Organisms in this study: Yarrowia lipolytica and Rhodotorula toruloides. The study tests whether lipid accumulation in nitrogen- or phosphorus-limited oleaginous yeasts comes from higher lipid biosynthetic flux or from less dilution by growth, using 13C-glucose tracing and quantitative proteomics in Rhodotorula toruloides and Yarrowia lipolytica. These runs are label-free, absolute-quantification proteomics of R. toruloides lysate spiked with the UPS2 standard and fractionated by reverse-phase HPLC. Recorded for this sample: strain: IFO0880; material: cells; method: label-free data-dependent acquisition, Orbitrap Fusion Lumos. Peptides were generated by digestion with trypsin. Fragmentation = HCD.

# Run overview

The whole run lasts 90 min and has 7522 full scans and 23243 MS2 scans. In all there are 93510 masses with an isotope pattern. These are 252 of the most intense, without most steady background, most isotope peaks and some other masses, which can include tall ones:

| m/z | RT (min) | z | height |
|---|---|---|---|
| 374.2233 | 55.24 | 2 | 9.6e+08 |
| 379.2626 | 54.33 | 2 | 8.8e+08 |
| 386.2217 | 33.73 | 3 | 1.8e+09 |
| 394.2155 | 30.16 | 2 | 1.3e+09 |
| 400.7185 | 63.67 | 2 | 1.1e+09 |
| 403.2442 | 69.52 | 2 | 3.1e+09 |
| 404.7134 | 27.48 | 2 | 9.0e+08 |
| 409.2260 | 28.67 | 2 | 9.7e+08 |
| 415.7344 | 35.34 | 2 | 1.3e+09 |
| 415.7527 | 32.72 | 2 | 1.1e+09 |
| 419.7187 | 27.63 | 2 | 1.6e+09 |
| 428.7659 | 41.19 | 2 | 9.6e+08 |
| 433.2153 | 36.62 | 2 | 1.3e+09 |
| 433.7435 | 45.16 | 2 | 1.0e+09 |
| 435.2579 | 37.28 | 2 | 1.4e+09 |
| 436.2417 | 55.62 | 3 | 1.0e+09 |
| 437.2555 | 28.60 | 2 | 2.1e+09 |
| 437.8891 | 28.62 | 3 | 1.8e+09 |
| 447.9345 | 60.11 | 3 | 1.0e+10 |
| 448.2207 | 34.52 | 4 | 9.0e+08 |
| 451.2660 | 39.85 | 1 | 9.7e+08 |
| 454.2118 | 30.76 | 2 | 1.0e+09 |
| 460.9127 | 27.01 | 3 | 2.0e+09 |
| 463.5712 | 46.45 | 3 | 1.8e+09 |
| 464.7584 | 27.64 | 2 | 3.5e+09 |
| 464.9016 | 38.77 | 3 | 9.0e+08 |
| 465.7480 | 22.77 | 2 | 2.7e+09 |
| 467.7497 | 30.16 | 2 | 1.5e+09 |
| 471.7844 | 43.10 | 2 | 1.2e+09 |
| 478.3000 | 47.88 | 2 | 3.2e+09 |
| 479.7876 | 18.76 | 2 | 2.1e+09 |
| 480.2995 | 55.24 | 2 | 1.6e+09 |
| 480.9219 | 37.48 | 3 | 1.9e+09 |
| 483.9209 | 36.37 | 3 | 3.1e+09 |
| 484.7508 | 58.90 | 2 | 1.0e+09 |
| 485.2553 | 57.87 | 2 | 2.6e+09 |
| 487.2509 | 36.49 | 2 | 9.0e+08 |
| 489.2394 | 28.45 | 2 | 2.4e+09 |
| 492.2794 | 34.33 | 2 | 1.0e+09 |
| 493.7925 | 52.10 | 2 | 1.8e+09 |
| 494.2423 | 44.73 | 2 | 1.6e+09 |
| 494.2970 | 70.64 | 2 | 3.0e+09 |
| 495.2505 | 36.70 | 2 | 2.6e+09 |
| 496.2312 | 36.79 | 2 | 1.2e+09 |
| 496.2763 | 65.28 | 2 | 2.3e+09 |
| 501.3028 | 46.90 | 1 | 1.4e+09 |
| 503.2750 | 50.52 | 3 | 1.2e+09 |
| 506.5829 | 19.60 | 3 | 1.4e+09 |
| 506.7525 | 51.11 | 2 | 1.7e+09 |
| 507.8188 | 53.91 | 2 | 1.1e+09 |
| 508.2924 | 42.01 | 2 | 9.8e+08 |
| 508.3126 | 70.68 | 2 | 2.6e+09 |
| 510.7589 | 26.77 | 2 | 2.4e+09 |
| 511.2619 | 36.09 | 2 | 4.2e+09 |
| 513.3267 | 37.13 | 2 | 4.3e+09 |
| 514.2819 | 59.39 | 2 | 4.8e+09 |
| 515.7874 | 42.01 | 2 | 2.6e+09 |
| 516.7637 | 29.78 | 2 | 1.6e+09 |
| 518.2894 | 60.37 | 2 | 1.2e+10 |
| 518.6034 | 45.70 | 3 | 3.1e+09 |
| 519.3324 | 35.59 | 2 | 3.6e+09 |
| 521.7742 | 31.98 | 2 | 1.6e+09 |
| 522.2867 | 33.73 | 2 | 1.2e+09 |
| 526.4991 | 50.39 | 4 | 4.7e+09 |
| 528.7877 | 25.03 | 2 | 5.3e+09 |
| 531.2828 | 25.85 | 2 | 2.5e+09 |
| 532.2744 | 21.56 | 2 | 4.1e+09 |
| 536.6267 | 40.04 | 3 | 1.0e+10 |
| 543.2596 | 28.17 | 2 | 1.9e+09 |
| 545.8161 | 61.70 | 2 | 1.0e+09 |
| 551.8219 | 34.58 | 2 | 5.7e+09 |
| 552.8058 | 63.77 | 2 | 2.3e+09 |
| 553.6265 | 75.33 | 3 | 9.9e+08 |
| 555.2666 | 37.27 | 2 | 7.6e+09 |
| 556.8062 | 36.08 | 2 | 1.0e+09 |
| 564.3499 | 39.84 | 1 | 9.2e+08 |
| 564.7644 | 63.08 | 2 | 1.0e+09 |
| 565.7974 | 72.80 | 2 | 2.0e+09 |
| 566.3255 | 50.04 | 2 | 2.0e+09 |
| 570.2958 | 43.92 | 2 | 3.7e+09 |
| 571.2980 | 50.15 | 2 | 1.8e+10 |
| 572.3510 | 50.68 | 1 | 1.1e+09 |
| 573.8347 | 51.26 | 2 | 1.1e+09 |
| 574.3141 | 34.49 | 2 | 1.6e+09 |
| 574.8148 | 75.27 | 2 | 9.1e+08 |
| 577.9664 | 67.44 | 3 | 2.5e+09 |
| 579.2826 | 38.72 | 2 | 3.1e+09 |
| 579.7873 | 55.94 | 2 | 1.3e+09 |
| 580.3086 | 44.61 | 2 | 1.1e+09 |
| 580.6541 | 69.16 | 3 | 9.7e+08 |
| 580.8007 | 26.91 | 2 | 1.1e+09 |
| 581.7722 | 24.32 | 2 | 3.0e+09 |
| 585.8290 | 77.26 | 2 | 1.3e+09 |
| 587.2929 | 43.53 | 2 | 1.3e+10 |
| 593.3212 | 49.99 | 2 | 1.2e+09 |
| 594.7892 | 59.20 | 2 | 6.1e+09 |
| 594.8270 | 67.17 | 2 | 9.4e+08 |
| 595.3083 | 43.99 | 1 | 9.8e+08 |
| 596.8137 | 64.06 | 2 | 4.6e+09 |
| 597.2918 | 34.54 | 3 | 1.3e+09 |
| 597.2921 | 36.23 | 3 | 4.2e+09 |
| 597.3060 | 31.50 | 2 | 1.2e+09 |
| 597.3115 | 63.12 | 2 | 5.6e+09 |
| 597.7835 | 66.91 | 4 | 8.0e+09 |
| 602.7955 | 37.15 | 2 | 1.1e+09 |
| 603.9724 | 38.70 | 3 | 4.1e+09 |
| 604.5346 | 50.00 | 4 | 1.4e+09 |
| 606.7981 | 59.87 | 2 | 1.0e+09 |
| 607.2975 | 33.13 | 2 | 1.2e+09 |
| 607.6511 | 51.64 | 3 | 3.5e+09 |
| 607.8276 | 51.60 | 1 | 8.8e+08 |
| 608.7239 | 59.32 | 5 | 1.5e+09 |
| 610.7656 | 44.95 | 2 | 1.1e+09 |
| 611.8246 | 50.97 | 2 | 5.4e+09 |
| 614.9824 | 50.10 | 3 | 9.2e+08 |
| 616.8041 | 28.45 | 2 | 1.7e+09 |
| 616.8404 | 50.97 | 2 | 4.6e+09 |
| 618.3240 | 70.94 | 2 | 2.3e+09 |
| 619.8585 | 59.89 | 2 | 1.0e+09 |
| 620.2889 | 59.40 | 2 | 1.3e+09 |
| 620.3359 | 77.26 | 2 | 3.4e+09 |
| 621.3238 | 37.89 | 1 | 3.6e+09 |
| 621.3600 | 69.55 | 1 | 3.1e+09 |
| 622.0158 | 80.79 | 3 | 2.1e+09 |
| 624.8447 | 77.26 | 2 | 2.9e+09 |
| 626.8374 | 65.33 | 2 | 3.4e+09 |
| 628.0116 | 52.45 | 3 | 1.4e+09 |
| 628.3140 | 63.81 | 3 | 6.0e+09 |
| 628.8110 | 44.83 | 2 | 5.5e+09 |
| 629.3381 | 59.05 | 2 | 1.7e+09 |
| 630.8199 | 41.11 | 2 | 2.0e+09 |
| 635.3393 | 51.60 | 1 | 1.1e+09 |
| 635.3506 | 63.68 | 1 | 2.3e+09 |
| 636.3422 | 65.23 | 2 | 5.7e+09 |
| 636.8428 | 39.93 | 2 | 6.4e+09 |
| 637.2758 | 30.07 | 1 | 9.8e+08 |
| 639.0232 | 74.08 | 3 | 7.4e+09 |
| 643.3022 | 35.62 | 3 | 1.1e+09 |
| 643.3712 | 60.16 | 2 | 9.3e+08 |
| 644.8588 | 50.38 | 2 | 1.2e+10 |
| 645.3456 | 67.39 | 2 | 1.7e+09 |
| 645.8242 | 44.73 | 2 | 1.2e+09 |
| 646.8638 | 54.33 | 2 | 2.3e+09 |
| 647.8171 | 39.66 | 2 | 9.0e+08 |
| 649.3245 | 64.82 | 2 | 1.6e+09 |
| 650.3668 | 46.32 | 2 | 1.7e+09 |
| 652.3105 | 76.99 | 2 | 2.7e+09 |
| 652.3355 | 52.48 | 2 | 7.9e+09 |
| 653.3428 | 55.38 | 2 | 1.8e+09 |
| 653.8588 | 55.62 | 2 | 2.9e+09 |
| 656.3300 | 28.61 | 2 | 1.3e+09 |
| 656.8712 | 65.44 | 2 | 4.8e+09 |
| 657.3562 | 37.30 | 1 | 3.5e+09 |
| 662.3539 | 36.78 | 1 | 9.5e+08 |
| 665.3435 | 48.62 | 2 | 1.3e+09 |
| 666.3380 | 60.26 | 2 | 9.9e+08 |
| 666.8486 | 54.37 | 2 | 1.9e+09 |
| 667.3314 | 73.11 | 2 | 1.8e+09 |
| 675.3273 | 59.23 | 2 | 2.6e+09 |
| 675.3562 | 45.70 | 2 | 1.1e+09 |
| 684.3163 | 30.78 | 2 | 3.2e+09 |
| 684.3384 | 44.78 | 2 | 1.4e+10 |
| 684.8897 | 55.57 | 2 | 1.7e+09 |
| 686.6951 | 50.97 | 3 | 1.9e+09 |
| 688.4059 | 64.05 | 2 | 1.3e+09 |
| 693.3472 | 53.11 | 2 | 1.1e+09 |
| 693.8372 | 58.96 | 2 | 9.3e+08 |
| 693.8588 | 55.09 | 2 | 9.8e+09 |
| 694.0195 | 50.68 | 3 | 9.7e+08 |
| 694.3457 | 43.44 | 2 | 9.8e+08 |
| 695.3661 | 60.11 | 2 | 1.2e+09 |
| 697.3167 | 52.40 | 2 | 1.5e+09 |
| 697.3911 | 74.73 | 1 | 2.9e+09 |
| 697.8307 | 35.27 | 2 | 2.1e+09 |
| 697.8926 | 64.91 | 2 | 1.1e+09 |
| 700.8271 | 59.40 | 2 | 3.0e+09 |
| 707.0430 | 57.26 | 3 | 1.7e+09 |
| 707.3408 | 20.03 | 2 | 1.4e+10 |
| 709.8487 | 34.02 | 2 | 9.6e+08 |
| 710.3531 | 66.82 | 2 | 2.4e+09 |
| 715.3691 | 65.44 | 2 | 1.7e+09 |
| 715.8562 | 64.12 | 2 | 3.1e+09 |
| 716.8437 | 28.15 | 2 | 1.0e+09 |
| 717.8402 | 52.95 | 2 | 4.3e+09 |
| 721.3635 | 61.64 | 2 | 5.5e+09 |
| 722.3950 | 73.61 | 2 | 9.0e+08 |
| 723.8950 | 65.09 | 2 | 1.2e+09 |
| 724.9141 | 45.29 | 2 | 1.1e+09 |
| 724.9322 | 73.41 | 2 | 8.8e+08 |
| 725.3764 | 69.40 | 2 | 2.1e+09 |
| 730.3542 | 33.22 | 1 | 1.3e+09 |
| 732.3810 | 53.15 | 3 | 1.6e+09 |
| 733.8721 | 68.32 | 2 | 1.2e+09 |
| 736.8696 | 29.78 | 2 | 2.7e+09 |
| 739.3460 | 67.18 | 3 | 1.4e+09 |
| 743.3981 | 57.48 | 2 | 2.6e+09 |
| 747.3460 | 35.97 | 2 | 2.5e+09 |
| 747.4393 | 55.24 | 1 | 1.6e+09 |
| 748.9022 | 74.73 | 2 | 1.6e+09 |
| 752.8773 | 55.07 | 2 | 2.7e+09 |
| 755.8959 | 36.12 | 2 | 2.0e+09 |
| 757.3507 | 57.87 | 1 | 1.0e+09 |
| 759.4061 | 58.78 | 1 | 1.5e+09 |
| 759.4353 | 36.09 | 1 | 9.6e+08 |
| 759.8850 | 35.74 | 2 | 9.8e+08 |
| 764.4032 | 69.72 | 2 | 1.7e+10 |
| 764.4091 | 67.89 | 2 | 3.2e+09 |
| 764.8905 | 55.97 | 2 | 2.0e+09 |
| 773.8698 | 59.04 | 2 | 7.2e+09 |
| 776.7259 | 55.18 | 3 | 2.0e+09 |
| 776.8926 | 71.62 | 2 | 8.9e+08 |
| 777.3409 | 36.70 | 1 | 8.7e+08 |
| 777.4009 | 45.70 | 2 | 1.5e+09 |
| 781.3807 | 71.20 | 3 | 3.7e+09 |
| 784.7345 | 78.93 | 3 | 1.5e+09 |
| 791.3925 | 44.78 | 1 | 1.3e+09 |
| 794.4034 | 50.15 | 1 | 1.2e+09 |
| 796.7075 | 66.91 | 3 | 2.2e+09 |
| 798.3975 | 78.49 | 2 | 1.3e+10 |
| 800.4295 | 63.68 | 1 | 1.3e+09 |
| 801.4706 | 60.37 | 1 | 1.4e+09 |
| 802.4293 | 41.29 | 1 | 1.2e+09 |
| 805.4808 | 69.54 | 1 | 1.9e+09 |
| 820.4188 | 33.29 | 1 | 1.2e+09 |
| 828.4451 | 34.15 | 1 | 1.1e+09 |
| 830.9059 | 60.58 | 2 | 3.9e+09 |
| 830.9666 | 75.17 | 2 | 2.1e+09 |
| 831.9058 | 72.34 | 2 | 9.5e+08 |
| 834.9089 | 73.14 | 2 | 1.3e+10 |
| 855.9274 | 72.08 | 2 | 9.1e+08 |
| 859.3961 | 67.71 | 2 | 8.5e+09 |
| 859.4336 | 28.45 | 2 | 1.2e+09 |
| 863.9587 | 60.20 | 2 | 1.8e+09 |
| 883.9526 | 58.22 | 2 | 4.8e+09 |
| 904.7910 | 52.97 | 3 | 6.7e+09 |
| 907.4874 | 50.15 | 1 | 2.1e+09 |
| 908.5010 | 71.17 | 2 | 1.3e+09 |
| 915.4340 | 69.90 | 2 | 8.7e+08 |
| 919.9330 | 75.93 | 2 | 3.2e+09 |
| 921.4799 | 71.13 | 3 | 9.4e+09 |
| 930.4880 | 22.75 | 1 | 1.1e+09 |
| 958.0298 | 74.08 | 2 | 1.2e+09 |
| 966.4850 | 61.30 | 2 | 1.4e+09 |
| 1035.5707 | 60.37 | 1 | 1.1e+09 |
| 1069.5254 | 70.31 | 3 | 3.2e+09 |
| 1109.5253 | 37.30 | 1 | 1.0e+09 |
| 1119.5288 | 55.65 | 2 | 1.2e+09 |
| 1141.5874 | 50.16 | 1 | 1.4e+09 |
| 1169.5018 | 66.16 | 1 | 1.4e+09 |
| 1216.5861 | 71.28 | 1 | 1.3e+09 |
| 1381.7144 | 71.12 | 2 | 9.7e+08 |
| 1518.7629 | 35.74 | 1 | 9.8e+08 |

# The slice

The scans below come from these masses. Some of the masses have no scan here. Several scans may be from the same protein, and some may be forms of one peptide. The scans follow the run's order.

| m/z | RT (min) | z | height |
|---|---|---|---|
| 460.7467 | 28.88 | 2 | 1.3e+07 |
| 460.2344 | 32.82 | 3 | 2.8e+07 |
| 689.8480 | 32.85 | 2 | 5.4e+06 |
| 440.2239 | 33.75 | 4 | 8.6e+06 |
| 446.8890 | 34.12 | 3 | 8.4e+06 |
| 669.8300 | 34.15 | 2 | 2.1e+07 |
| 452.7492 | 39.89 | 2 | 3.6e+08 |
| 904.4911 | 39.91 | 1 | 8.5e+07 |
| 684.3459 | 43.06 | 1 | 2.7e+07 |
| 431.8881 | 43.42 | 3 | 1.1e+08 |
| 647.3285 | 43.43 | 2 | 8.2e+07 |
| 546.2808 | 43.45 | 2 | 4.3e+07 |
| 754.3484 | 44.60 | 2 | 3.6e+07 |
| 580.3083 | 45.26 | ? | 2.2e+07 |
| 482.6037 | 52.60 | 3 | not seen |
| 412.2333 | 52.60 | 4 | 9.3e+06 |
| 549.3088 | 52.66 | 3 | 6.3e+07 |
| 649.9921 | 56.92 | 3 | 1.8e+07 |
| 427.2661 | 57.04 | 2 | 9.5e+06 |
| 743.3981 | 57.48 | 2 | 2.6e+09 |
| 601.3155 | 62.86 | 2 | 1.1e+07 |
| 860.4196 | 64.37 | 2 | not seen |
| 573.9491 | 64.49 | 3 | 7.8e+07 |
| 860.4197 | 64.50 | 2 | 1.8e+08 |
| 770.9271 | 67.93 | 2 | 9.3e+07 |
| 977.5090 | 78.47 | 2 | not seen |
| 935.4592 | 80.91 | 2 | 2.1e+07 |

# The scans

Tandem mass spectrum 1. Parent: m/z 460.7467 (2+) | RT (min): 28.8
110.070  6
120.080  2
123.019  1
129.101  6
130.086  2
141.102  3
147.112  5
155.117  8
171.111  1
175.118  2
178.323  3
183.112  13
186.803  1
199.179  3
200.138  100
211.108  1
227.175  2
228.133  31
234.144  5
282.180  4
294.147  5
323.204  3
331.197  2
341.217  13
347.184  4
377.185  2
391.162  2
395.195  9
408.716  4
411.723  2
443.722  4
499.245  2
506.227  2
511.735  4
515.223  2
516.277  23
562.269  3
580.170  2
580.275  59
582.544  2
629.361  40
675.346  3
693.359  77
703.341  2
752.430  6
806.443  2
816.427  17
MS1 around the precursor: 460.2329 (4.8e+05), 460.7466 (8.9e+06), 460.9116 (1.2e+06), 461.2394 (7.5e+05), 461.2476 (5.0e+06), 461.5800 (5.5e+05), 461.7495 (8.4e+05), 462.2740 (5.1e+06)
Labelled peaks: 129.10 is y1-H2O+, 130.09 is y1-NH3+, 147.11 is y1+, 171.11 is int. LG, 199.18 is int. LL-CO, 200.14 is a2+, 211.11 is b2-NH3+, 227.18 is int. LL, 228.13 is b2+, 294.15 is y2+, 323.20 is b3-H2O+, 331.20 is y3-CH4SO+, 341.22 is b3+, 347.18 is y6++, 377.19 is y3-H2O+, 395.20 is y3+, 506.23 is y4-NH3+, 516.28 is y5-CH4SO+, 562.27 is y5-H2O+, 580.28 is y5+, 629.36 is y6-CH4SO+, 675.35 is y6-H2O+, 693.36 is y6+, 806.44 is y7+
Hits:
#1 NLLGQTM[Oxidation]K [almost certain, 99%]
Protein: BY PROTMAP: gi|647394773|emb|CDR36007.1| RHTO0S01e12134g1_1 [Rhodosporidium toruloides] (FGENESH: predicted gene_2.362, A0A0K3C9M3)

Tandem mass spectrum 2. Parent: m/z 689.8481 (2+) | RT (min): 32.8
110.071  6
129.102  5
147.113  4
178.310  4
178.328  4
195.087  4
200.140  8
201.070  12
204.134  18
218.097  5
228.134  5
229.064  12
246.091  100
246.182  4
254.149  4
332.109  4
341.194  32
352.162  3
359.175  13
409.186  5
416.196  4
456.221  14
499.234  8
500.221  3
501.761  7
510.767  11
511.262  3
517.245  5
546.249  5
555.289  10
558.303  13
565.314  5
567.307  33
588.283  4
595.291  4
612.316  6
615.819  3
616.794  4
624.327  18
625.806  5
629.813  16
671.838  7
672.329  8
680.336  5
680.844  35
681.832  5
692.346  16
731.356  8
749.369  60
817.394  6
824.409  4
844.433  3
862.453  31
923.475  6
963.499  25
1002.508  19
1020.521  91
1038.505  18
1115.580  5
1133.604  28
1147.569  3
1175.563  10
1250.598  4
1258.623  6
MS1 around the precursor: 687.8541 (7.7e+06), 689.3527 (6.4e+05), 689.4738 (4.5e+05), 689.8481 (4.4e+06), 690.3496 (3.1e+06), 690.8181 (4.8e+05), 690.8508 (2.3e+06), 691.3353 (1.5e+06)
Labelled peaks: 110.07 is Imm-H, 129.10 is y1-H2O+, 147.11 is y1+, 195.09 is int. GH, 200.14 is int. NI-CO, 204.13 is y2+, 218.10 is a2+, 228.13 is int. NI, 229.06 is b2-NH3+, 246.09 is b2+, 341.19 is y3+, 352.16 is int. HVD, 359.18 is b3+, 409.19 is int. GHVD, 416.20 is b4+, 456.22 is y4+, 499.23 is b5-H2O+, 500.22 is b5-NH3+, 501.76 is y10-H2O++, 510.77 is y10++, 517.25 is b5+, 555.29 is y5+, 558.30 is y11-H2O++, 567.31 is y11++, 588.28 is b11++, 612.32 is b6-H2O+, 615.82 is y12-NH3++, 616.79 is b12++, 624.33 is y12++, 680.84 is precursor-H2O++, 692.35 is y6+, 731.36 is y7-H2O+, 749.37 is y7+, 824.41 is b8+, 862.45 is y8+, 923.48 is b9+, 963.50 is y9+, 1002.51 is y10-H2O+, 1020.52 is y10+, 1038.51 is b10+, 1133.60 is y11+, 1147.57 is a11+, 1175.56 is b11+
Hits:
#1 MNIGTIGHVDHGK [almost certain, 99%]
Protein: Elongation factor Tu (FGENESH: predicted gene_8.421, A0A0K3CJK3)

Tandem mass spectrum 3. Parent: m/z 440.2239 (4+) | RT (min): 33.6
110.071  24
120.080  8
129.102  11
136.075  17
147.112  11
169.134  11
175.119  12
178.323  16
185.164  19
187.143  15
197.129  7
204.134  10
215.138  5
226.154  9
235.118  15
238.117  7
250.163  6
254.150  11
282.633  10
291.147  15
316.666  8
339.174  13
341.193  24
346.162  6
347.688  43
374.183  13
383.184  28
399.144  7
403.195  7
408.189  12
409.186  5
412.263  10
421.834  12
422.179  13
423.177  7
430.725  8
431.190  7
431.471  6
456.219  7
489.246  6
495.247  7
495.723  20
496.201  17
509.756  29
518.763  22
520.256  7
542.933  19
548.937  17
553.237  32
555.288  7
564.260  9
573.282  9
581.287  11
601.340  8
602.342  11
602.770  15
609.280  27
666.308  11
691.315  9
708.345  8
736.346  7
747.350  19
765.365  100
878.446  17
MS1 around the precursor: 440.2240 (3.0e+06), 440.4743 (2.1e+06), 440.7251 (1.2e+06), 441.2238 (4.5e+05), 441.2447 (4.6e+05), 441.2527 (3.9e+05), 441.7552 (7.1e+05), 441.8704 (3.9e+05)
Relative to scan 2, this peptide measures about 379.18 Da heavier. Shared peaks include scan 2's y1+, y2+, y3+, y4+ and y5+.
Labelled peaks: 110.07 is Imm-H, 129.10 is y1-H2O+, 147.11 is y1+, 187.14 is int. TI-CO, 197.13 is int. TI-H2O, 204.13 is y2+, 215.14 is int. TI, 235.12 is int. PH, 341.19 is y3+, 346.16 is y6-NH3++, 374.18 is y7-H2O++, 383.18 is y7++, 399.14 is int. HM[Oxidation]N, 430.73 is y8-H2O++, 456.22 is y4+, 509.76 is y10-H2O++, 518.76 is y10++, 548.94 is y15+++, 555.29 is y5+, 581.29 is a5+, 609.28 is b5+, 691.32 is y6-NH3+, 708.35 is y6+, 747.35 is y7-H2O+, 765.37 is y7+, 878.45 is y8+
Hits:
#1 LPHM[Oxidation]NIGTIGH[Oxidation]VDHGK [more likely than not, 65%]
#2 LPH[Oxidation]MNIGTIGH[Oxidation]VDHGK [less likely, 20%]
The doubt is over which residue is modified.
Protein: Elongation factor Tu (FGENESH: predicted gene_8.421, A0A0K3CJK3)

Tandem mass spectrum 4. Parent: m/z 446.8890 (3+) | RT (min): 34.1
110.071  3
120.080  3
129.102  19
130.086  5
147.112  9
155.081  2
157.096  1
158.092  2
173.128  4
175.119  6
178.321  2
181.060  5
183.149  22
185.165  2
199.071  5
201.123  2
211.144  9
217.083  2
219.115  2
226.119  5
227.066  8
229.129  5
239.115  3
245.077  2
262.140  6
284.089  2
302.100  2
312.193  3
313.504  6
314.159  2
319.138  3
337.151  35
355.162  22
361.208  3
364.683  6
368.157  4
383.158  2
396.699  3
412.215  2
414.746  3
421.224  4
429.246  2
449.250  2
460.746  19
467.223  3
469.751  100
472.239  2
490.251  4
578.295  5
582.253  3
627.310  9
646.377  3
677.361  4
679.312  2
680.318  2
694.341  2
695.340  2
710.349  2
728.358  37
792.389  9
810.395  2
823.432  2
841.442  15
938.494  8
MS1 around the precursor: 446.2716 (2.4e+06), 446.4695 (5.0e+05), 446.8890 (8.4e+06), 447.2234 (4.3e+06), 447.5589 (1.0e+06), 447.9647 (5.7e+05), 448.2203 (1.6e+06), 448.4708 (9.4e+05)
Labelled peaks: 110.07 is Imm-H, 129.10 is y1-H2O+, 130.09 is y1-NH3+, 147.11 is y1+, 157.10 is int. GV, 183.15 is int. PL-CO, 211.14 is int. PL, 217.08 is a2+, 227.07 is b2-H2O+, 239.12 is int. TH, 245.08 is b2+, 262.14 is y2+, 284.09 is b3-H2O+, 302.10 is b3+, 312.19 is int. PLT, 314.16 is y5++, 361.21 is y3+, 364.68 is y6++, 368.16 is int. THE, 383.16 is b4-H2O+, 412.22 is y7-H2O++, 421.22 is y7++, 449.25 is int. PLTH, 460.75 is y8-H2O++, 467.22 is int. THEV, 469.75 is y8++, 472.24 is y4-H2O+, 490.25 is y4+, 578.30 is int. PLTHE, 627.31 is y5+, 677.36 is int. PLTHEV, 694.34 is b7-H2O+, 710.35 is y6-H2O+, 728.36 is y6+, 823.43 is y7-H2O+, 841.44 is y7+, 938.49 is y8+
Hits:
#1 EDGVPLTHEVDK [almost certain, 99%]
Protein: BY PROTMAP: gi|342320687|gb|EGU12626.1| Cholinephosphotransferase [Rhodotorula glutinis ATCC 204091] (FGENESH: predicted gene_1.643, A0A0K3C857)

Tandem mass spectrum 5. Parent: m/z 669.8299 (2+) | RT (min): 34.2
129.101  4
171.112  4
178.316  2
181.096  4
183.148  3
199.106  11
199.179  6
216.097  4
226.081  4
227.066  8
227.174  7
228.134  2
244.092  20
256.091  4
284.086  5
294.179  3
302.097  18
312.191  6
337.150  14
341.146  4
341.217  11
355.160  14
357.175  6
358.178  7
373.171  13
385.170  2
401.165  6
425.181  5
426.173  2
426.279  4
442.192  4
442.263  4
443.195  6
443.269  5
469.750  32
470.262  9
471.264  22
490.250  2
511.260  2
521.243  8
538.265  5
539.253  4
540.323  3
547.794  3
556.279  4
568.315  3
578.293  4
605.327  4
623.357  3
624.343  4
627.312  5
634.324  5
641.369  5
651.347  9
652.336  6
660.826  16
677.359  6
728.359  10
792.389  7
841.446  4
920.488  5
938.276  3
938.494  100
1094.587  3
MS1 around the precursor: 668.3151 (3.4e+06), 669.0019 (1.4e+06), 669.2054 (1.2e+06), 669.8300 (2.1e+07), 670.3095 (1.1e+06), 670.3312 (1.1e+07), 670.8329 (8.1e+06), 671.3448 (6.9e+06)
Same neutral mass as scan 4, at another charge and at about the same time. Shared peaks include that scan's b3+, y4+, y5+, y6+, y7+, y8+ and y8++.
Labelled peaks: 129.10 is y1-H2O+, 227.07 is b2-H2O+, 284.09 is b3-H2O+, 294.18 is int. PLT-H2O, 302.10 is b3+, 312.19 is int. PLT, 373.17 is a4+, 401.17 is b4+, 469.75 is y8++, 490.25 is y4+, 547.79 is y10++, 578.29 is int. PLTHE, 627.31 is y5+, 660.83 is precursor-H2O++, 677.36 is int. PLTHEV, 728.36 is y6+, 841.45 is y7+, 920.49 is y8-H2O+, 938.49 is y8+, 1094.59 is y10+
Hits:
#1 EDGVPLTHEVDK [almost certain, 99%]
Protein: BY PROTMAP: gi|342320687|gb|EGU12626.1| Cholinephosphotransferase [Rhodotorula glutinis ATCC 204091] (FGENESH: predicted gene_1.643, A0A0K3C857)

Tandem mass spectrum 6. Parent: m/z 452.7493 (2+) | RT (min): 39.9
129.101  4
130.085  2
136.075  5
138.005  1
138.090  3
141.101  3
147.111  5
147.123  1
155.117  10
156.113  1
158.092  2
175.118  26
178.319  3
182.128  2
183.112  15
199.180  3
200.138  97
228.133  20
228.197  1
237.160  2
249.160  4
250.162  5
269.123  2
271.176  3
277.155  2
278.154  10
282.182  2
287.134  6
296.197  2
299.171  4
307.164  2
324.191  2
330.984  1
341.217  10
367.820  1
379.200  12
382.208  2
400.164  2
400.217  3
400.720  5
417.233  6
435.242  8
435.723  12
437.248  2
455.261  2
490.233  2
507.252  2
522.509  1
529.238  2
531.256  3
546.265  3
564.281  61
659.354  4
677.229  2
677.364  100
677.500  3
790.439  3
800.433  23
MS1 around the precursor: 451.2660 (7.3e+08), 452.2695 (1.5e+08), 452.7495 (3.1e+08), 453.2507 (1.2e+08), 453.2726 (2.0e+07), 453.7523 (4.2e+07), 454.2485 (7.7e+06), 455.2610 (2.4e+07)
Against scan 1, this peptide measures about 15.99 Da lighter. The peaks in common include scan 1's b2+, b3+ and y1+. Moved by the same mass: that scan's y2+ to 278.15, y3+ to 379.20, y5+ to 564.28, y6+ to 677.36, y7+ to 790.44.
Labelled peaks: 129.10 is y1-H2O+, 130.09 is y1-NH3+, 147.11 is y1+, 200.14 is a2+, 228.13 is b2+, 269.12 is int. GQT-H2O, 278.15 is y2+, 287.13 is int. GQT, 299.17 is int. LGQ, 324.19 is b3-NH3+, 341.22 is b3+, 379.20 is y3+, 400.22 is int. LGQT, 490.23 is y4-NH3+, 507.25 is y4+, 546.27 is y5-H2O+, 564.28 is y5+, 659.35 is y6-H2O+, 677.36 is y6+, 790.44 is y7+
Hits:
#1 NLLGQTMK [almost certain, 99%]
Protein: BY PROTMAP: gi|647394773|emb|CDR36007.1| RHTO0S01e12134g1_1 [Rhodosporidium toruloides] (FGENESH: predicted gene_2.362, A0A0K3C9M3)

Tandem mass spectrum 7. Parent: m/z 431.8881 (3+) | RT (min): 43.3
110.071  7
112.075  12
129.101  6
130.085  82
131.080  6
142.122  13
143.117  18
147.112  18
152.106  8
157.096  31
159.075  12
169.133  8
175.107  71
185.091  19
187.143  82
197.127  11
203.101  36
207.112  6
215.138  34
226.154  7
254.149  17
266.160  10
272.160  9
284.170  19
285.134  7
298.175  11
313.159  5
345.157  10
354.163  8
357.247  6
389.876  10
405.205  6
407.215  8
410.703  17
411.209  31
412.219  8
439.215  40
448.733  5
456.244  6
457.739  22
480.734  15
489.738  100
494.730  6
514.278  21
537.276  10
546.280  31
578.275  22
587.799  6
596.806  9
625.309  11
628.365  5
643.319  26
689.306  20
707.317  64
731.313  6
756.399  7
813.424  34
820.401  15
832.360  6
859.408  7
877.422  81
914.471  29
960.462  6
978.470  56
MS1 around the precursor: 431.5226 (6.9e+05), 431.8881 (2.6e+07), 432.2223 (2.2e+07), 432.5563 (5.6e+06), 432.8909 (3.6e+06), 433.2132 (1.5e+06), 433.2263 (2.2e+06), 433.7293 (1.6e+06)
Labelled peaks: 110.07 is Imm-H, 129.10 is y1-H2O+, 130.09 is y1-NH3+, 131.08 is int. TG-CO, 147.11 is y1+, 159.08 is int. TG, 175.11 is a2+, 185.09 is b2-H2O+, 187.14 is int. TL-CO, 197.13 is int. TL-H2O, 203.10 is b2+, 215.14 is int. TL, 254.15 is int. LTG-H2O, 266.16 is y2-H2O+, 272.16 is int. LTG, 284.17 is y2+, 285.13 is int. FH, 298.18 is b3-H2O+, 345.16 is y5-H2O++, 354.16 is y5++, 407.22 is y7-CH4SO++, 410.70 is y6++, 439.22 is y7++, 456.24 is b5-H2O+, 457.74 is y8-CH4SO++, 480.73 is y8-H2O++, 489.74 is y8++, 514.28 is y4-CH4SO+, 537.28 is y9-H2O++, 546.28 is y9++, 578.28 is y4+, 587.80 is y10-H2O++, 596.81 is y10++, 643.32 is y5-CH4SO+, 689.31 is y5-H2O+, 707.32 is y5+, 756.40 is y6-CH4SO+, 813.42 is y7-CH4SO+, 820.40 is y6+, 859.41 is y7-H2O+, 877.42 is y7+, 914.47 is y8-CH4SO+, 960.46 is y8-H2O+, 978.47 is y8+
Hits:
#1 TTLTGIEM[Oxidation]FHK [almost certain, 99%]
Protein: Elongation factor Tu (FGENESH: predicted gene_8.421, A0A0K3CJK3)

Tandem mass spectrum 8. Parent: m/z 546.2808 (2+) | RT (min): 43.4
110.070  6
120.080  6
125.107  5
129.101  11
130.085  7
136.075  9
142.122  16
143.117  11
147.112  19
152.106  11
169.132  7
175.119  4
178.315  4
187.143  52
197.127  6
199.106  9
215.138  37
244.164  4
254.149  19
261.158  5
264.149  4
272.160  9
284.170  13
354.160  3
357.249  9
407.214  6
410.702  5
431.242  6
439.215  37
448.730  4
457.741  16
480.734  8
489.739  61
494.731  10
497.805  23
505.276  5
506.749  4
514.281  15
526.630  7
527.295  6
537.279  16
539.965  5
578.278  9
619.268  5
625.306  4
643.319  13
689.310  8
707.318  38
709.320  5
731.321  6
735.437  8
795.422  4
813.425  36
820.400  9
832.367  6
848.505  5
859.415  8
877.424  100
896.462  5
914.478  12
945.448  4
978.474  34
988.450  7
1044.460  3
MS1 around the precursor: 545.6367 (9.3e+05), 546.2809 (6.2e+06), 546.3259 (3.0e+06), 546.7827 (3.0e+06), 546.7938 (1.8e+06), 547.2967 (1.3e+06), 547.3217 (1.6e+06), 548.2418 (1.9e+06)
Relative to scan 7, the neutral mass is about 202.10 Da lighter. Recurring here: scan 7's y5+, y5++, y6+, y6++, y7+, y7++, y8+ and y8++.
Labelled peaks: 110.07 is Imm-H, 120.08 is Imm-F, 129.10 is y1-H2O+, 130.09 is y1-NH3+, 147.11 is y1+, 187.14 is a2+, 197.13 is b2-H2O+, 215.14 is b2+, 244.16 is a3+, 254.15 is b3-H2O+, 272.16 is b3+, 284.17 is y2+, 354.16 is y5++, 407.21 is y7-CH4SO++, 410.70 is y6++, 431.24 is y3+, 439.22 is y7++, 457.74 is y8-CH4SO++, 480.73 is y8-H2O++, 489.74 is y8++, 514.28 is b5+, 537.28 is precursor-H2O++, 578.28 is y4+, 643.32 is b6-H2O+, 689.31 is y5-H2O+, 707.32 is y5+, 813.43 is y7-CH4SO+, 820.40 is y6+, 859.42 is y7-H2O+, 877.42 is y7+, 945.45 is b8+, 978.47 is y8+
Hits:
#1 LTGIEM[Oxidation]FHK [almost certain, 99%]
Protein: Elongation factor Tu (FGENESH: predicted gene_8.421, A0A0K3CJK3)

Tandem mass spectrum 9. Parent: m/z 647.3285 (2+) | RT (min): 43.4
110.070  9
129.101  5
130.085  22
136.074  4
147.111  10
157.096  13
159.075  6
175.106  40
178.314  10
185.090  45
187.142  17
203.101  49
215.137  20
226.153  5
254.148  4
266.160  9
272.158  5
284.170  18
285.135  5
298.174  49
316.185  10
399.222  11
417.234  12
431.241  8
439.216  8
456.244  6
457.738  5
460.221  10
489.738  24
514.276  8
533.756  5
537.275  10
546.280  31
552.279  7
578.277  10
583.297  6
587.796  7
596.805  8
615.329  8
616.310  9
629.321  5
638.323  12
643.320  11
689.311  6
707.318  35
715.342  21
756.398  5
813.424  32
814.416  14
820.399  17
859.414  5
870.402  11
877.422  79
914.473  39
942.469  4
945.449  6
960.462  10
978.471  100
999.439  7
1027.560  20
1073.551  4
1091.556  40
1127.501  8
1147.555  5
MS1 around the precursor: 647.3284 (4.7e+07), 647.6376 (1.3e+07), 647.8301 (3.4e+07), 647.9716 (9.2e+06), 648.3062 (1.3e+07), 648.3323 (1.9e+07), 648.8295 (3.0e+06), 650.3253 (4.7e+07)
Same neutral mass as scan 7, in a different charge state and at about the same time. Recurring here: scan 7's y5+, y6+, y7+, y7++, y8+, y8++, y9++ and y10++.
Labelled peaks: 110.07 is Imm-H, 129.10 is y1-H2O+, 130.09 is y1-NH3+, 147.11 is y1+, 159.08 is int. TG, 175.11 is a2+, 185.09 is b2-H2O+, 187.14 is int. TL-CO, 203.10 is b2+, 215.14 is int. TL, 254.15 is int. LTG-H2O, 266.16 is y2-H2O+, 272.16 is int. LTG, 284.17 is y2+, 285.14 is int. FH, 298.17 is b3-H2O+, 316.19 is b3+, 399.22 is b4-H2O+, 417.23 is b4+, 431.24 is y3+, 439.22 is y7++, 456.24 is b5-H2O+, 457.74 is y8-CH4SO++, 489.74 is y8++, 514.28 is y4-CH4SO+, 537.28 is y9-H2O++, 546.28 is y9++, 578.28 is y4+, 587.80 is y10-H2O++, 596.81 is y10++, 615.33 is precursor-CH4SO++, 638.32 is precursor-H2O++, 643.32 is y5-CH4SO+, 689.31 is y5-H2O+, 707.32 is y5+, 756.40 is y6-CH4SO+, 813.42 is y7-CH4SO+, 820.40 is y6+, 859.41 is y7-H2O+, 877.42 is y7+, 914.47 is y8-CH4SO+, 960.46 is y8-H2O+, 978.47 is y8+, 1027.56 is y9-CH4SO+, 1073.55 is y9-H2O+, 1091.56 is y9+
Hits:
#1 TTLTGIEM[Oxidation]FHK [almost certain, 99%]
Protein: Elongation factor Tu (FGENESH: predicted gene_8.421, A0A0K3CJK3)
Likely also present: VRTPEGDDEQVYTFER, 3+, precursor 647.64. Ions: 552.28 is y4+, 715.34 is y5+, 942.47 is y7+, 999.44 is b9+, 1127.50 is b10+

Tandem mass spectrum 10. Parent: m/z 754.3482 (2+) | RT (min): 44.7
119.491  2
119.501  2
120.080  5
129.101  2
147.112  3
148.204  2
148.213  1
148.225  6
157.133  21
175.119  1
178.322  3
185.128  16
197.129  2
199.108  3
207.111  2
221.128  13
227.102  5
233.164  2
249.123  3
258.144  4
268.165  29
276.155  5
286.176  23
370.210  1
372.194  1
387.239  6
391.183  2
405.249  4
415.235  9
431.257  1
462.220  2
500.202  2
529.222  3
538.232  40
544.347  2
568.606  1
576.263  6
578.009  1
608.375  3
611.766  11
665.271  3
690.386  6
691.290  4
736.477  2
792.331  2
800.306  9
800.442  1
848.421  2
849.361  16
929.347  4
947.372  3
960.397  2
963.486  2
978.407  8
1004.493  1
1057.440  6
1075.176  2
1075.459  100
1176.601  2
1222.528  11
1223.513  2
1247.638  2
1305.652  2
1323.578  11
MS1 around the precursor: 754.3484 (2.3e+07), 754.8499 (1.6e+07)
Labelled peaks: 120.08 is Imm-F, 129.10 is y1-H2O+, 147.11 is y1+, 157.13 is a2+, 185.13 is b2+, 199.11 is int. PE-CO, 221.13 is int. TF-CO, 227.10 is int. PE, 249.12 is int. TF, 258.14 is y2-H2O+, 268.17 is b3-H2O+, 276.16 is y2+, 286.18 is b3+, 391.18 is y3+, 415.24 is b4-H2O+, 462.22 is y4+, 500.20 is int. PEGTD, 529.22 is y10-H2O++, 538.23 is y10++, 576.26 is y5+, 611.77 is y11++, 691.29 is y6+, 792.33 is y7+, 849.36 is y8+, 960.40 is y9-H2O+, 978.41 is y9+, 1057.44 is y10-H2O+, 1075.46 is y10+, 1222.53 is y11+, 1323.58 is y12+
Hits:
#1 AITFPEGTDNADEK [almost certain, 99%]
Protein: Elongation factor Tu (FGENESH: predicted gene_8.421, A0A0K3CJK3)

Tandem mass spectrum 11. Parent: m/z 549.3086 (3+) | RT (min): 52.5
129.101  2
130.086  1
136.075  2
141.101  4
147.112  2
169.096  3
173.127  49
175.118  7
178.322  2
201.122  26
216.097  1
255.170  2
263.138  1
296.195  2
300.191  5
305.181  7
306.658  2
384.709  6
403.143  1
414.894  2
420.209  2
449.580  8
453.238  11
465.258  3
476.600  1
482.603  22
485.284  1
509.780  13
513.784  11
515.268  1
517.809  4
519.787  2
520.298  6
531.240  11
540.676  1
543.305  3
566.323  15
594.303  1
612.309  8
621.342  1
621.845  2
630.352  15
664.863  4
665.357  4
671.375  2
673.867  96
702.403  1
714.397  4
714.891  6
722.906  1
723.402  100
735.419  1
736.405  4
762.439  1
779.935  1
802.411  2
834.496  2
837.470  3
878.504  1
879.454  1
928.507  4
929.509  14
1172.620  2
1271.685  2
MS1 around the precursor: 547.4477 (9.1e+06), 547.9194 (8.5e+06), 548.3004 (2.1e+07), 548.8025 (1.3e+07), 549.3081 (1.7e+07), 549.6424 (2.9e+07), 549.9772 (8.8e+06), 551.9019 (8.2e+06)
Labelled peaks: 141.10 is int. PA-CO, 169.10 is int. PA, 173.13 is a2+, 175.12 is y1+, 201.12 is b2+, 216.10 is int. SQ, 300.19 is b3+, 306.66 is y6++, 384.71 is y7++, 449.58 is y12+++, 453.24 is y8++, 482.60 is y13+++, 509.78 is y9++, 517.81 is b9++, 520.30 is y14+++, 543.31 is precursor-H2O+++, 566.32 is y10++, 594.30 is y6-H2O+, 612.31 is y6+, 621.34 is y11-H2O++, 621.85 is y11-H2O++ isotope, 630.35 is y11++, 664.86 is y12-H2O++, 665.36 is y12-NH3++, 673.87 is y12++, 714.40 is y13-H2O++, 714.89 is y13-NH3++, 723.40 is y13++, 736.41 is b14++, 878.50 is b8+
Hits:
#1 SLVSQLLHRPPAGDR [almost certain, 99%]
Protein: Lysophospholipase (FGENESH: predicted gene_5.359, A0A0K3CDG8)

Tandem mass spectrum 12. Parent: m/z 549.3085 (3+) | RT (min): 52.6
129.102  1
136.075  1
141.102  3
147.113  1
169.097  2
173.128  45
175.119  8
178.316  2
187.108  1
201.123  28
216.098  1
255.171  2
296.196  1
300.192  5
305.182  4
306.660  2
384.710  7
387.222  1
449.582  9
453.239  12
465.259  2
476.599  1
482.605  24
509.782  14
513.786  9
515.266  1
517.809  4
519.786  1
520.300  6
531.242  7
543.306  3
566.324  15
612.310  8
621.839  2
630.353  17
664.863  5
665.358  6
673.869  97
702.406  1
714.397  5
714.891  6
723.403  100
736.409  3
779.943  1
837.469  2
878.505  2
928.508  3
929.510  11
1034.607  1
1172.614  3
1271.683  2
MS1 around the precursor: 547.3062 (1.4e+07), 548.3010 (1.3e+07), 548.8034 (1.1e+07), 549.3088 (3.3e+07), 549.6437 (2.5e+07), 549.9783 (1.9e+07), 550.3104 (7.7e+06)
Same precursor as scan 11 and at about the same time. Shared peaks include scan 11's y8++, y9++, y11++, y12++, y12+++, y13++, y13+++ and y14+++.
Labelled peaks: 141.10 is int. PA-CO, 169.10 is int. PA, 173.13 is a2+, 175.12 is y1+, 187.11 is int. VS, 201.12 is b2+, 216.10 is int. SQ, 300.19 is b3+, 306.66 is y6++, 384.71 is y7++, 387.22 is b4+, 449.58 is y12+++, 453.24 is y8++, 482.61 is y13+++, 509.78 is y9++, 517.81 is b9++, 520.30 is y14+++, 543.31 is precursor-H2O+++, 612.31 is y6+, 621.84 is y11-NH3++, 630.35 is y11++, 664.86 is y12-H2O++, 665.36 is y12-NH3++, 673.87 is y12++, 714.40 is y13-H2O++, 714.89 is y13-NH3++, 723.40 is y13++, 736.41 is b14++, 779.94 is y14++, 878.51 is b8+, 1034.61 is b9+
Hits:
#1 SLVSQLLHRPPAGDR [almost certain, 99%]
Protein: Lysophospholipase (FGENESH: predicted gene_5.359, A0A0K3CDG8)

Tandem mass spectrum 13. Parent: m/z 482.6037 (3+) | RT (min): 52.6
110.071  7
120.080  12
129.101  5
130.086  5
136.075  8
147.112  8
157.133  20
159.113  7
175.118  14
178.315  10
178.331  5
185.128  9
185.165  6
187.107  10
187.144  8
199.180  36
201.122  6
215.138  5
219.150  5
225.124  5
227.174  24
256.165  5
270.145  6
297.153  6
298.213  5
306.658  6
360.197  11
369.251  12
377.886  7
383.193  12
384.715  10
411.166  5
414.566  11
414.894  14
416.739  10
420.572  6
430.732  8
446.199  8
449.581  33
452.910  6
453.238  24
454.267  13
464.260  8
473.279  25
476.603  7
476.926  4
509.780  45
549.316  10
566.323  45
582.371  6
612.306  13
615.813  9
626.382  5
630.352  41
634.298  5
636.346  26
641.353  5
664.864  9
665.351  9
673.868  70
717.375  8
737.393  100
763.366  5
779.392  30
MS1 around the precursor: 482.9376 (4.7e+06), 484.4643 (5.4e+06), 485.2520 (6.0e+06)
Relative to scan 12, the neutral mass is about 200.11 Da lighter. Recurring here: that scan's y1+, y6+, y6++, y8++, y9++, y11++, y12++ and y12+++. Moved by the same mass, divided by the ion's charge: that scan's b4+ to 187.11 (b2+ here), b14++ to 636.35 (b12++ here).
Labelled peaks: 110.07 is Imm-H, 159.11 is a2+, 175.12 is y1+, 187.11 is b2+, 297.15 is b3-H2O+, 306.66 is y6++, 377.89 is y10+++, 420.57 is y11+++, 449.58 is y12+++, 453.24 is y8++, 476.60 is precursor-H2O+++, 476.93 is precursor-NH3+++, 509.78 is y9++, 566.32 is y10++, 612.31 is y6+, 630.35 is y11++, 636.35 is b12++, 664.86 is y12-H2O++, 665.35 is y12-NH3++, 673.87 is y12++
Hits:
#1 VSQLLHRPPAGDR [almost certain, 99%]
Protein: Lysophospholipase (FGENESH: predicted gene_5.359, A0A0K3CDG8)

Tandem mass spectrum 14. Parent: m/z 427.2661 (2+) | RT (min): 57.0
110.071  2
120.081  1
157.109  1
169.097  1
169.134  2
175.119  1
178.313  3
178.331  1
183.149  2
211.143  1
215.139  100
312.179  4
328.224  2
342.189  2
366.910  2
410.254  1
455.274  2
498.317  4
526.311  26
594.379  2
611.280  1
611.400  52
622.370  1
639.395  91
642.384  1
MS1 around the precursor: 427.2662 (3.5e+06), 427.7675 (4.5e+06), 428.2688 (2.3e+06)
Labelled peaks: 183.15 is int. LP-CO, 211.14 is int. LP, 215.14 is y2+, 328.22 is y3+, 342.19 is b3+, 455.27 is b4+, 498.32 is a5+, 526.31 is b5+, 611.40 is a6+, 622.37 is b6-NH3+, 639.40 is b6+
Hits:
#1 RQGLALPV [almost certain, 99%]
Protein: RHTO0S02e15786g1_1 (RHTO0S_02e15786g, A0A061AK64)

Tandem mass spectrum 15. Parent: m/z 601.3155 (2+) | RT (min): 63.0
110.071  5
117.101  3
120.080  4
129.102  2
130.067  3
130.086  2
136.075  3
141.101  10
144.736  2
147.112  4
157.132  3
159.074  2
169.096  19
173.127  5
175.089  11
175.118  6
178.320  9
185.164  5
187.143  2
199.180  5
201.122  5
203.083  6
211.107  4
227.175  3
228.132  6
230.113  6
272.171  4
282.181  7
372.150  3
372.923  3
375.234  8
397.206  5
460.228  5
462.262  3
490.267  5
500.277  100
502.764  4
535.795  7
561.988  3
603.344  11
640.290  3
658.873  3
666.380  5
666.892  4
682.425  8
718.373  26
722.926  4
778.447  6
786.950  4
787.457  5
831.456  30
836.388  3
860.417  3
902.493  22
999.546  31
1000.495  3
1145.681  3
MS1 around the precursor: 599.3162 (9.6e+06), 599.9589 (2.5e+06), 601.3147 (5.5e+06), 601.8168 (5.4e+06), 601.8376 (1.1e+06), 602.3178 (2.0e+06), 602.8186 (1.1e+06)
Labelled peaks: 141.10 is int. AP-CO, 169.10 is int. AP, 173.13 is int. SI-CO, 175.09 is a2+, 175.12 is y1+, 201.12 is int. SI, 203.08 is b2+, 282.18 is int. PAL, 375.23 is y3+, 397.21 is int. PALD, 500.28 is y9++, 535.80 is y10++, 603.34 is y5+, 718.37 is y6+, 831.46 is y7+, 902.49 is y8+, 999.55 is y9+
Hits:
#1 MAPALDIDSIR [almost certain, 99%]
Protein: BY PROTMAP: gi|647394773|emb|CDR36007.1| RHTO0S01e12134g1_1 [Rhodosporidium toruloides] (FGENESH: predicted gene_2.362, A0A0K3C9M3)

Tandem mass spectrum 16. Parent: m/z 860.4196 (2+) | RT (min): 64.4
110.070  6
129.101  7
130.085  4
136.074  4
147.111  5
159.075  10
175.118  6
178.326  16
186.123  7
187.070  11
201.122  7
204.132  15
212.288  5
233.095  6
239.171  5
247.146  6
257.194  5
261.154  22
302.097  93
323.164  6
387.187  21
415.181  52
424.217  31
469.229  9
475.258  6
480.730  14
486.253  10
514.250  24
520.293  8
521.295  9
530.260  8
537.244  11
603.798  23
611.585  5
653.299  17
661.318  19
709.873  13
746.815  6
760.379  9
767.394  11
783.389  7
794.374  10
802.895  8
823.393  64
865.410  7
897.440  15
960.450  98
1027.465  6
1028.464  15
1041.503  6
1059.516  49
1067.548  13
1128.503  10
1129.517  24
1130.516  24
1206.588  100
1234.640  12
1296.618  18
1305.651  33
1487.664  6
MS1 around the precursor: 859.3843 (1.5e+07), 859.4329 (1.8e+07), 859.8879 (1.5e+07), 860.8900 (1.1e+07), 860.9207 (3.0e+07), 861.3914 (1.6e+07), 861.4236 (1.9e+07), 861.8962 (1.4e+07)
Labelled peaks: 110.07 is Imm-H, 129.10 is y1-H2O+, 130.09 is y1-NH3+, 136.07 is Imm-Y, 147.11 is y1+, 159.08 is a2+, 186.12 is y2-H2O+, 187.07 is b2+, 204.13 is y2+, 247.15 is int. VF, 261.15 is y3+, 302.10 is b3+, 387.19 is a4+, 415.18 is b4+, 424.22 is y4+, 480.73 is y9++, 486.25 is a5+, 514.25 is b5+, 530.26 is y10++, 603.80 is y11++, 661.32 is b6+, 709.87 is y13++, 760.38 is b7+, 767.39 is y14++, 802.90 is y15++, 823.39 is y8+, 897.44 is b8+, 960.45 is y9+, 1041.50 is y10-H2O+, 1059.52 is y10+, 1067.55 is b10+, 1206.59 is y11+, 1296.62 is b12+, 1305.65 is y12+
Hits:
#1 DADLVFVHGINDYGGK [almost certain, 99%]
Protein: Lysophospholipase (FGENESH: predicted gene_5.359, A0A0K3CDG8)

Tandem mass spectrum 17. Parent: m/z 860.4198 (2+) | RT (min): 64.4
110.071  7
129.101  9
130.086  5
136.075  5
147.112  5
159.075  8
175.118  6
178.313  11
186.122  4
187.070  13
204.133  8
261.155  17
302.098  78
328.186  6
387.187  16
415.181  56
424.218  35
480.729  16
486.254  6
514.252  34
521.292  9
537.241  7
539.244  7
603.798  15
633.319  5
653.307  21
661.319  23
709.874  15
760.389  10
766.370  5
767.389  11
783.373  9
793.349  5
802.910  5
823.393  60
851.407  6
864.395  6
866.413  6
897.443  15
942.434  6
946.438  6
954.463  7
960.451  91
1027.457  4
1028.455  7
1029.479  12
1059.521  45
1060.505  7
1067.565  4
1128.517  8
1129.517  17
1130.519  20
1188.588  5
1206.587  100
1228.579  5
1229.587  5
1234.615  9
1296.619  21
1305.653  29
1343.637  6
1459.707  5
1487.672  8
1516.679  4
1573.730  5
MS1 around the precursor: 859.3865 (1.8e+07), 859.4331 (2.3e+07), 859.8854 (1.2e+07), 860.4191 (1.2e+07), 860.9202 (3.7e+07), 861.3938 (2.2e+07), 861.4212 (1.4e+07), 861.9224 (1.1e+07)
Same precursor as scan 16 and at about the same time. The peaks in common include that scan's y9++, y10+, y11+, y11++, y12+, y13++, y14++ and y15++.
Labelled peaks: 110.07 is Imm-H, 129.10 is y1-H2O+, 130.09 is y1-NH3+, 136.08 is Imm-Y, 147.11 is y1+, 159.08 is a2+, 186.12 is y2-H2O+, 187.07 is b2+, 204.13 is y2+, 261.16 is y3+, 302.10 is b3+, 328.19 is int. DLV, 387.19 is a4+, 415.18 is b4+, 424.22 is y4+, 480.73 is y9++, 486.25 is a5+, 514.25 is b5+, 539.24 is y5+, 603.80 is y11++, 633.32 is a6+, 661.32 is b6+, 709.87 is y13++, 760.39 is b7+, 766.37 is y7+, 767.39 is y14++, 802.91 is y15++, 823.39 is y8+, 851.41 is precursor-H2O++, 897.44 is b8+, 942.43 is y9-H2O+, 954.46 is b9+, 960.45 is y9+, 1059.52 is y10+, 1188.59 is y11-H2O+, 1206.59 is y11+, 1296.62 is b12+, 1305.65 is y12+, 1573.73 is b15+
Hits:
#1 DADLVFVHGINDYGGK [almost certain, 99%]
Protein: Lysophospholipase (FGENESH: predicted gene_5.359, A0A0K3CDG8)

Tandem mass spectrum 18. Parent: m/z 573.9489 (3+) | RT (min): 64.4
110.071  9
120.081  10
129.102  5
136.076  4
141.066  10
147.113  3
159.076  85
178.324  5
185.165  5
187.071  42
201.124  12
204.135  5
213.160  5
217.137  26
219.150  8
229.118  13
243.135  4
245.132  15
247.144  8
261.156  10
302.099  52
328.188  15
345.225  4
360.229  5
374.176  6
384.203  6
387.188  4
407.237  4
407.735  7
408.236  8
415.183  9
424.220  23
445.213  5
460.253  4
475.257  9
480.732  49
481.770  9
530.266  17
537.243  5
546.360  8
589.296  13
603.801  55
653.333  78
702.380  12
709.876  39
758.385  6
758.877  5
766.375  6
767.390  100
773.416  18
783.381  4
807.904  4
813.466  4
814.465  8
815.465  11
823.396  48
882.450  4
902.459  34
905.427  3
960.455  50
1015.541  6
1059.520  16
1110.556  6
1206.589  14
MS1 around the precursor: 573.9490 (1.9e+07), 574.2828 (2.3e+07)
The same neutral mass as scan 17, at another charge and at about the same time. Shared peaks include scan 17's y8+, y9+, y9++, y10+, y11+, y11++, y13++ and y14++.
Labelled peaks: 110.07 is Imm-H, 120.08 is Imm-F, 129.10 is y1-H2O+, 136.08 is Imm-Y, 147.11 is y1+, 159.08 is a2+, 185.17 is int. LV-CO, 187.07 is b2+, 201.12 is int. DL-CO, 204.14 is y2+, 213.16 is int. LV, 219.15 is int. VF-CO, 229.12 is int. DL, 247.14 is int. VF, 261.16 is y3+, 302.10 is b3+, 328.19 is int. DLV, 360.23 is int. LVF, 384.20 is int. FVH, 387.19 is a4+, 415.18 is b4+, 424.22 is y4+, 475.26 is int. DLVF, 480.73 is y9++, 530.27 is y10++, 603.80 is y11++, 653.33 is y12++, 709.88 is y13++, 758.39 is y14-H2O++, 758.88 is y14-NH3++, 766.38 is y7+, 767.39 is y14++, 823.40 is y8+, 960.46 is y9+, 1059.52 is y10+, 1206.59 is y11+
Hits:
#1 DADLVFVHGINDYGGK [almost certain, 99%]
Protein: Lysophospholipase (FGENESH: predicted gene_5.359, A0A0K3CDG8)
Likely also present: MLEAIEDLGR, 2+, precursor 573.79. Ions: 245.13 is b2+, 345.23 is y3+, 374.18 is b3+, 445.21 is b4+, 460.25 is y4+, 589.30 is y5+, 702.38 is y6+, 773.42 is y7+, 902.46 is y8+, 1015.54 is y9+

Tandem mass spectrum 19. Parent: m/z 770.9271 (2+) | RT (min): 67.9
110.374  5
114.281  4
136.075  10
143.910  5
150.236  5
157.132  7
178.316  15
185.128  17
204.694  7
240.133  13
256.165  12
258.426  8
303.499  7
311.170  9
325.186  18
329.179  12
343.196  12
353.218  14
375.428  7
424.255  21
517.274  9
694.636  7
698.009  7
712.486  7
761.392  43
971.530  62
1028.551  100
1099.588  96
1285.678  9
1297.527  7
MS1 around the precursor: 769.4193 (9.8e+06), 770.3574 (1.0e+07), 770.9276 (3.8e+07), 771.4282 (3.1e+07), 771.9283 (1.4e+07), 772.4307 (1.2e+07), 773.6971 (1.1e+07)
Labelled peaks: 157.13 is a2+, 185.13 is b2+, 256.17 is b3+, 325.19 is b4-H2O+, 329.18 is int. ASVA, 343.20 is b4+, 424.26 is b5-H2O+, 517.27 is y5+, 761.39 is y7+, 971.53 is y9+, 1028.55 is y10+, 1099.59 is y11+, 1285.68 is y13+
Hits:
#1 ALASVAGPLPFANANK [almost certain, 99%]
Protein: Lysophospholipase (FGENESH: predicted gene_5.359, A0A0K3CDG8)

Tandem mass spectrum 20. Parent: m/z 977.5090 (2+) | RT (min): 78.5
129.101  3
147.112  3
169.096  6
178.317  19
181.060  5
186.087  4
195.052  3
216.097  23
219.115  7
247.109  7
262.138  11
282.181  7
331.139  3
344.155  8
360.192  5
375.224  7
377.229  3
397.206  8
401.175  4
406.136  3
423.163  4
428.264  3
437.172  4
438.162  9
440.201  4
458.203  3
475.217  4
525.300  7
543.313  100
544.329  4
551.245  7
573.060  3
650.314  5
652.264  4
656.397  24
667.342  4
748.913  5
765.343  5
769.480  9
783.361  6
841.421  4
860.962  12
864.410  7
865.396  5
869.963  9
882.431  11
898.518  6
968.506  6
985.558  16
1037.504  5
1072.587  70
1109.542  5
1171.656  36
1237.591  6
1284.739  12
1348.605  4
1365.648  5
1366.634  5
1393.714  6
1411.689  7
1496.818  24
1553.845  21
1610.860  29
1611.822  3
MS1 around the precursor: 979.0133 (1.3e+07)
Labelled peaks: 129.10 is y1-H2O+, 147.11 is y1+, 169.10 is int. PA, 186.09 is int. QG, 216.10 is b2+, 262.14 is y2+, 282.18 is int. IPA, 344.16 is b3+, 375.22 is y3+, 397.21 is int. PALD, 401.18 is b4+, 458.20 is b5+, 525.30 is y5-H2O+, 543.31 is y5+, 652.26 is b7-H2O+, 656.40 is y6+, 748.91 is y14++, 769.48 is y7+, 783.36 is b8+, 860.96 is y17-H2O++, 865.40 is b9-NH3+, 869.96 is y17++, 882.43 is b9+, 898.52 is y8+, 968.51 is precursor-H2O++, 985.56 is y9+, 1072.59 is y10+, 1171.66 is y11+, 1284.74 is y12+, 1496.82 is y14+, 1553.85 is y15+, 1610.86 is y16+
Hits:
#1 SQQGGPDLVSSEIIPALDK [about even, 50%]
#2 SQQGGPDLVSSEILPALDK [about even, 50%]
The sequence fits with Ile and with Leu.
Protein: BY PROTMAP: gi|647394773|emb|CDR36007.1| RHTO0S01e12134g1_1 [Rhodosporidium toruloides] (FGENESH: predicted gene_2.362, A0A0K3C9M3)

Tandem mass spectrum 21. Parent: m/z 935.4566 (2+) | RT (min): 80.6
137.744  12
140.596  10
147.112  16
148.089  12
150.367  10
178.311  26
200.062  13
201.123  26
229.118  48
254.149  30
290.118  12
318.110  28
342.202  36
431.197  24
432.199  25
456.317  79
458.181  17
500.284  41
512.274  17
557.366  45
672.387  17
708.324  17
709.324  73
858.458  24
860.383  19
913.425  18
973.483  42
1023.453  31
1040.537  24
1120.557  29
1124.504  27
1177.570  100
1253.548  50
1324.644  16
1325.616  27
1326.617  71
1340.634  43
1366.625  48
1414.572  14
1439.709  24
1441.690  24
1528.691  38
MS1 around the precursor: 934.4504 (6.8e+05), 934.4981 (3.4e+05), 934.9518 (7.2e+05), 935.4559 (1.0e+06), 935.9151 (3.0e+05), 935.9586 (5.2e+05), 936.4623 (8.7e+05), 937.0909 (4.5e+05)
Labelled peaks: 147.11 is y1+, 201.12 is a2+, 229.12 is b2+, 342.20 is b3+, 456.32 is y4+, 512.27 is b5-H2O+, 557.37 is y5+, 672.39 is y6+, 858.46 is y8+, 973.48 is y9+, 1120.56 is y10+, 1177.57 is y11+, 1340.63 is y12+, 1441.69 is y13+, 1528.69 is y14+
Hits:
#1 DLLSTYGFDGEN[Deamidated]TPIVK [almost certain, 99%]
Protein: Elongation factor Tu (FGENESH: predicted gene_8.421, A0A0K3CJK3)

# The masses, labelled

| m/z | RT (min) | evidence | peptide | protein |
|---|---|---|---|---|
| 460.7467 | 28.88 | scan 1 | NLLGQTM[Oxidation]K | BY PROTMAP: gi|647394773|emb|CDR36007.1| RHTO0S01e12134g1_1 [Rhodosporidium toruloides] (A0A0K3C9M3) |
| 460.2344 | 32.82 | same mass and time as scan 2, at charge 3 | MNIGTIGHVDHGK | Elongation factor Tu (A0A0K3CJK3) |
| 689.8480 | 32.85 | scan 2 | MNIGTIGHVDHGK | Elongation factor Tu (A0A0K3CJK3) |
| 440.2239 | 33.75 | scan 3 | LPHM[Oxidation]NIGTIGH[Oxidation]VDHGK (site uncertain) | Elongation factor Tu (A0A0K3CJK3) |
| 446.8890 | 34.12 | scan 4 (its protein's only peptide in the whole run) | EDGVPLTHEVDK | BY PROTMAP: gi|342320687|gb|EGU12626.1| Cholinephosphotransferase [Rhodotorula glutinis ATCC 204091] (A0A0K3C857) (rests on one peptide) |
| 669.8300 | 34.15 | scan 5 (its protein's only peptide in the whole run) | EDGVPLTHEVDK | BY PROTMAP: gi|342320687|gb|EGU12626.1| Cholinephosphotransferase [Rhodotorula glutinis ATCC 204091] (A0A0K3C857) (rests on one peptide) |
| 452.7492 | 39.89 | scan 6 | NLLGQTMK | BY PROTMAP: gi|647394773|emb|CDR36007.1| RHTO0S01e12134g1_1 [Rhodosporidium toruloides] (A0A0K3C9M3) |
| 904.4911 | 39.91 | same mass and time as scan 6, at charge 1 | NLLGQTMK | BY PROTMAP: gi|647394773|emb|CDR36007.1| RHTO0S01e12134g1_1 [Rhodosporidium toruloides] (A0A0K3C9M3) |
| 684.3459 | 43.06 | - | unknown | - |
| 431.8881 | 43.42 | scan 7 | TTLTGIEM[Oxidation]FHK | Elongation factor Tu (A0A0K3CJK3) |
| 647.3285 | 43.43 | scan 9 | TTLTGIEM[Oxidation]FHK | Elongation factor Tu (A0A0K3CJK3) |
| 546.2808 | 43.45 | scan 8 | LTGIEM[Oxidation]FHK | Elongation factor Tu (A0A0K3CJK3) |
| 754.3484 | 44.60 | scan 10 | AITFPEGTDNADEK | Elongation factor Tu (A0A0K3CJK3) |
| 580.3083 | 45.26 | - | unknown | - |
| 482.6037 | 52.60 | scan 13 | VSQLLHRPPAGDR | Lysophospholipase (A0A0K3CDG8) |
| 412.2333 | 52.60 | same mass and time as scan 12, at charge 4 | SLVSQLLHRPPAGDR | Lysophospholipase (A0A0K3CDG8) |
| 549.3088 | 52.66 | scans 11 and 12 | SLVSQLLHRPPAGDR | Lysophospholipase (A0A0K3CDG8) |
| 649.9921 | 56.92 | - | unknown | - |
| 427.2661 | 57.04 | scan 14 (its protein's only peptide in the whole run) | RQGLALPV | RHTO0S02e15786g1_1 (A0A061AK64) (rests on one peptide) |
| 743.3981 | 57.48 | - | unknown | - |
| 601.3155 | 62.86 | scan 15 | MAPALDIDSIR | BY PROTMAP: gi|647394773|emb|CDR36007.1| RHTO0S01e12134g1_1 [Rhodosporidium toruloides] (A0A0K3C9M3) |
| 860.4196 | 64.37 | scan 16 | DADLVFVHGINDYGGK | Lysophospholipase (A0A0K3CDG8) |
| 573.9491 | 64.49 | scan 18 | DADLVFVHGINDYGGK | Lysophospholipase (A0A0K3CDG8) |
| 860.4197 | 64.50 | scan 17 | DADLVFVHGINDYGGK | Lysophospholipase (A0A0K3CDG8) |
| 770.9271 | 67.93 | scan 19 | ALASVAGPLPFANANK | Lysophospholipase (A0A0K3CDG8) |
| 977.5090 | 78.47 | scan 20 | SQQGGPDLVSSEIIPALDK (I or L uncertain) | BY PROTMAP: gi|647394773|emb|CDR36007.1| RHTO0S01e12134g1_1 [Rhodosporidium toruloides] (A0A0K3C9M3) |
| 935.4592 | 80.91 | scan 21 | DLLSTYGFDGEN[Deamidated]TPIVK | Elongation factor Tu (A0A0K3CJK3) |

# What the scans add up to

- Scans 1, 6, 15 and 20: 3 peptides of BY PROTMAP: gi|647394773|emb|CDR36007.1| RHTO0S01e12134g1_1 [Rhodosporidium toruloides] (FGENESH: predicted gene_2.362, A0A0K3C9M3). These scans cover residues 242-249, 504-514 and 549-567 of its 607 residues.
- Scans 2, 3, 7, 8, 9, 10 and 21: 6 peptides of Elongation factor Tu (FGENESH: predicted gene_8.421, A0A0K3CJK3). These scans cover residues 72-87, 219-235, 319-329 and 406-419 of its 464 residues.
- Scans 11, 12, 13, 16, 17, 18 and 19: 4 peptides of Lysophospholipase (FGENESH: predicted gene_5.359, A0A0K3CDG8). These scans cover residues 23-37, 89-104 and 242-257 of its 374 residues.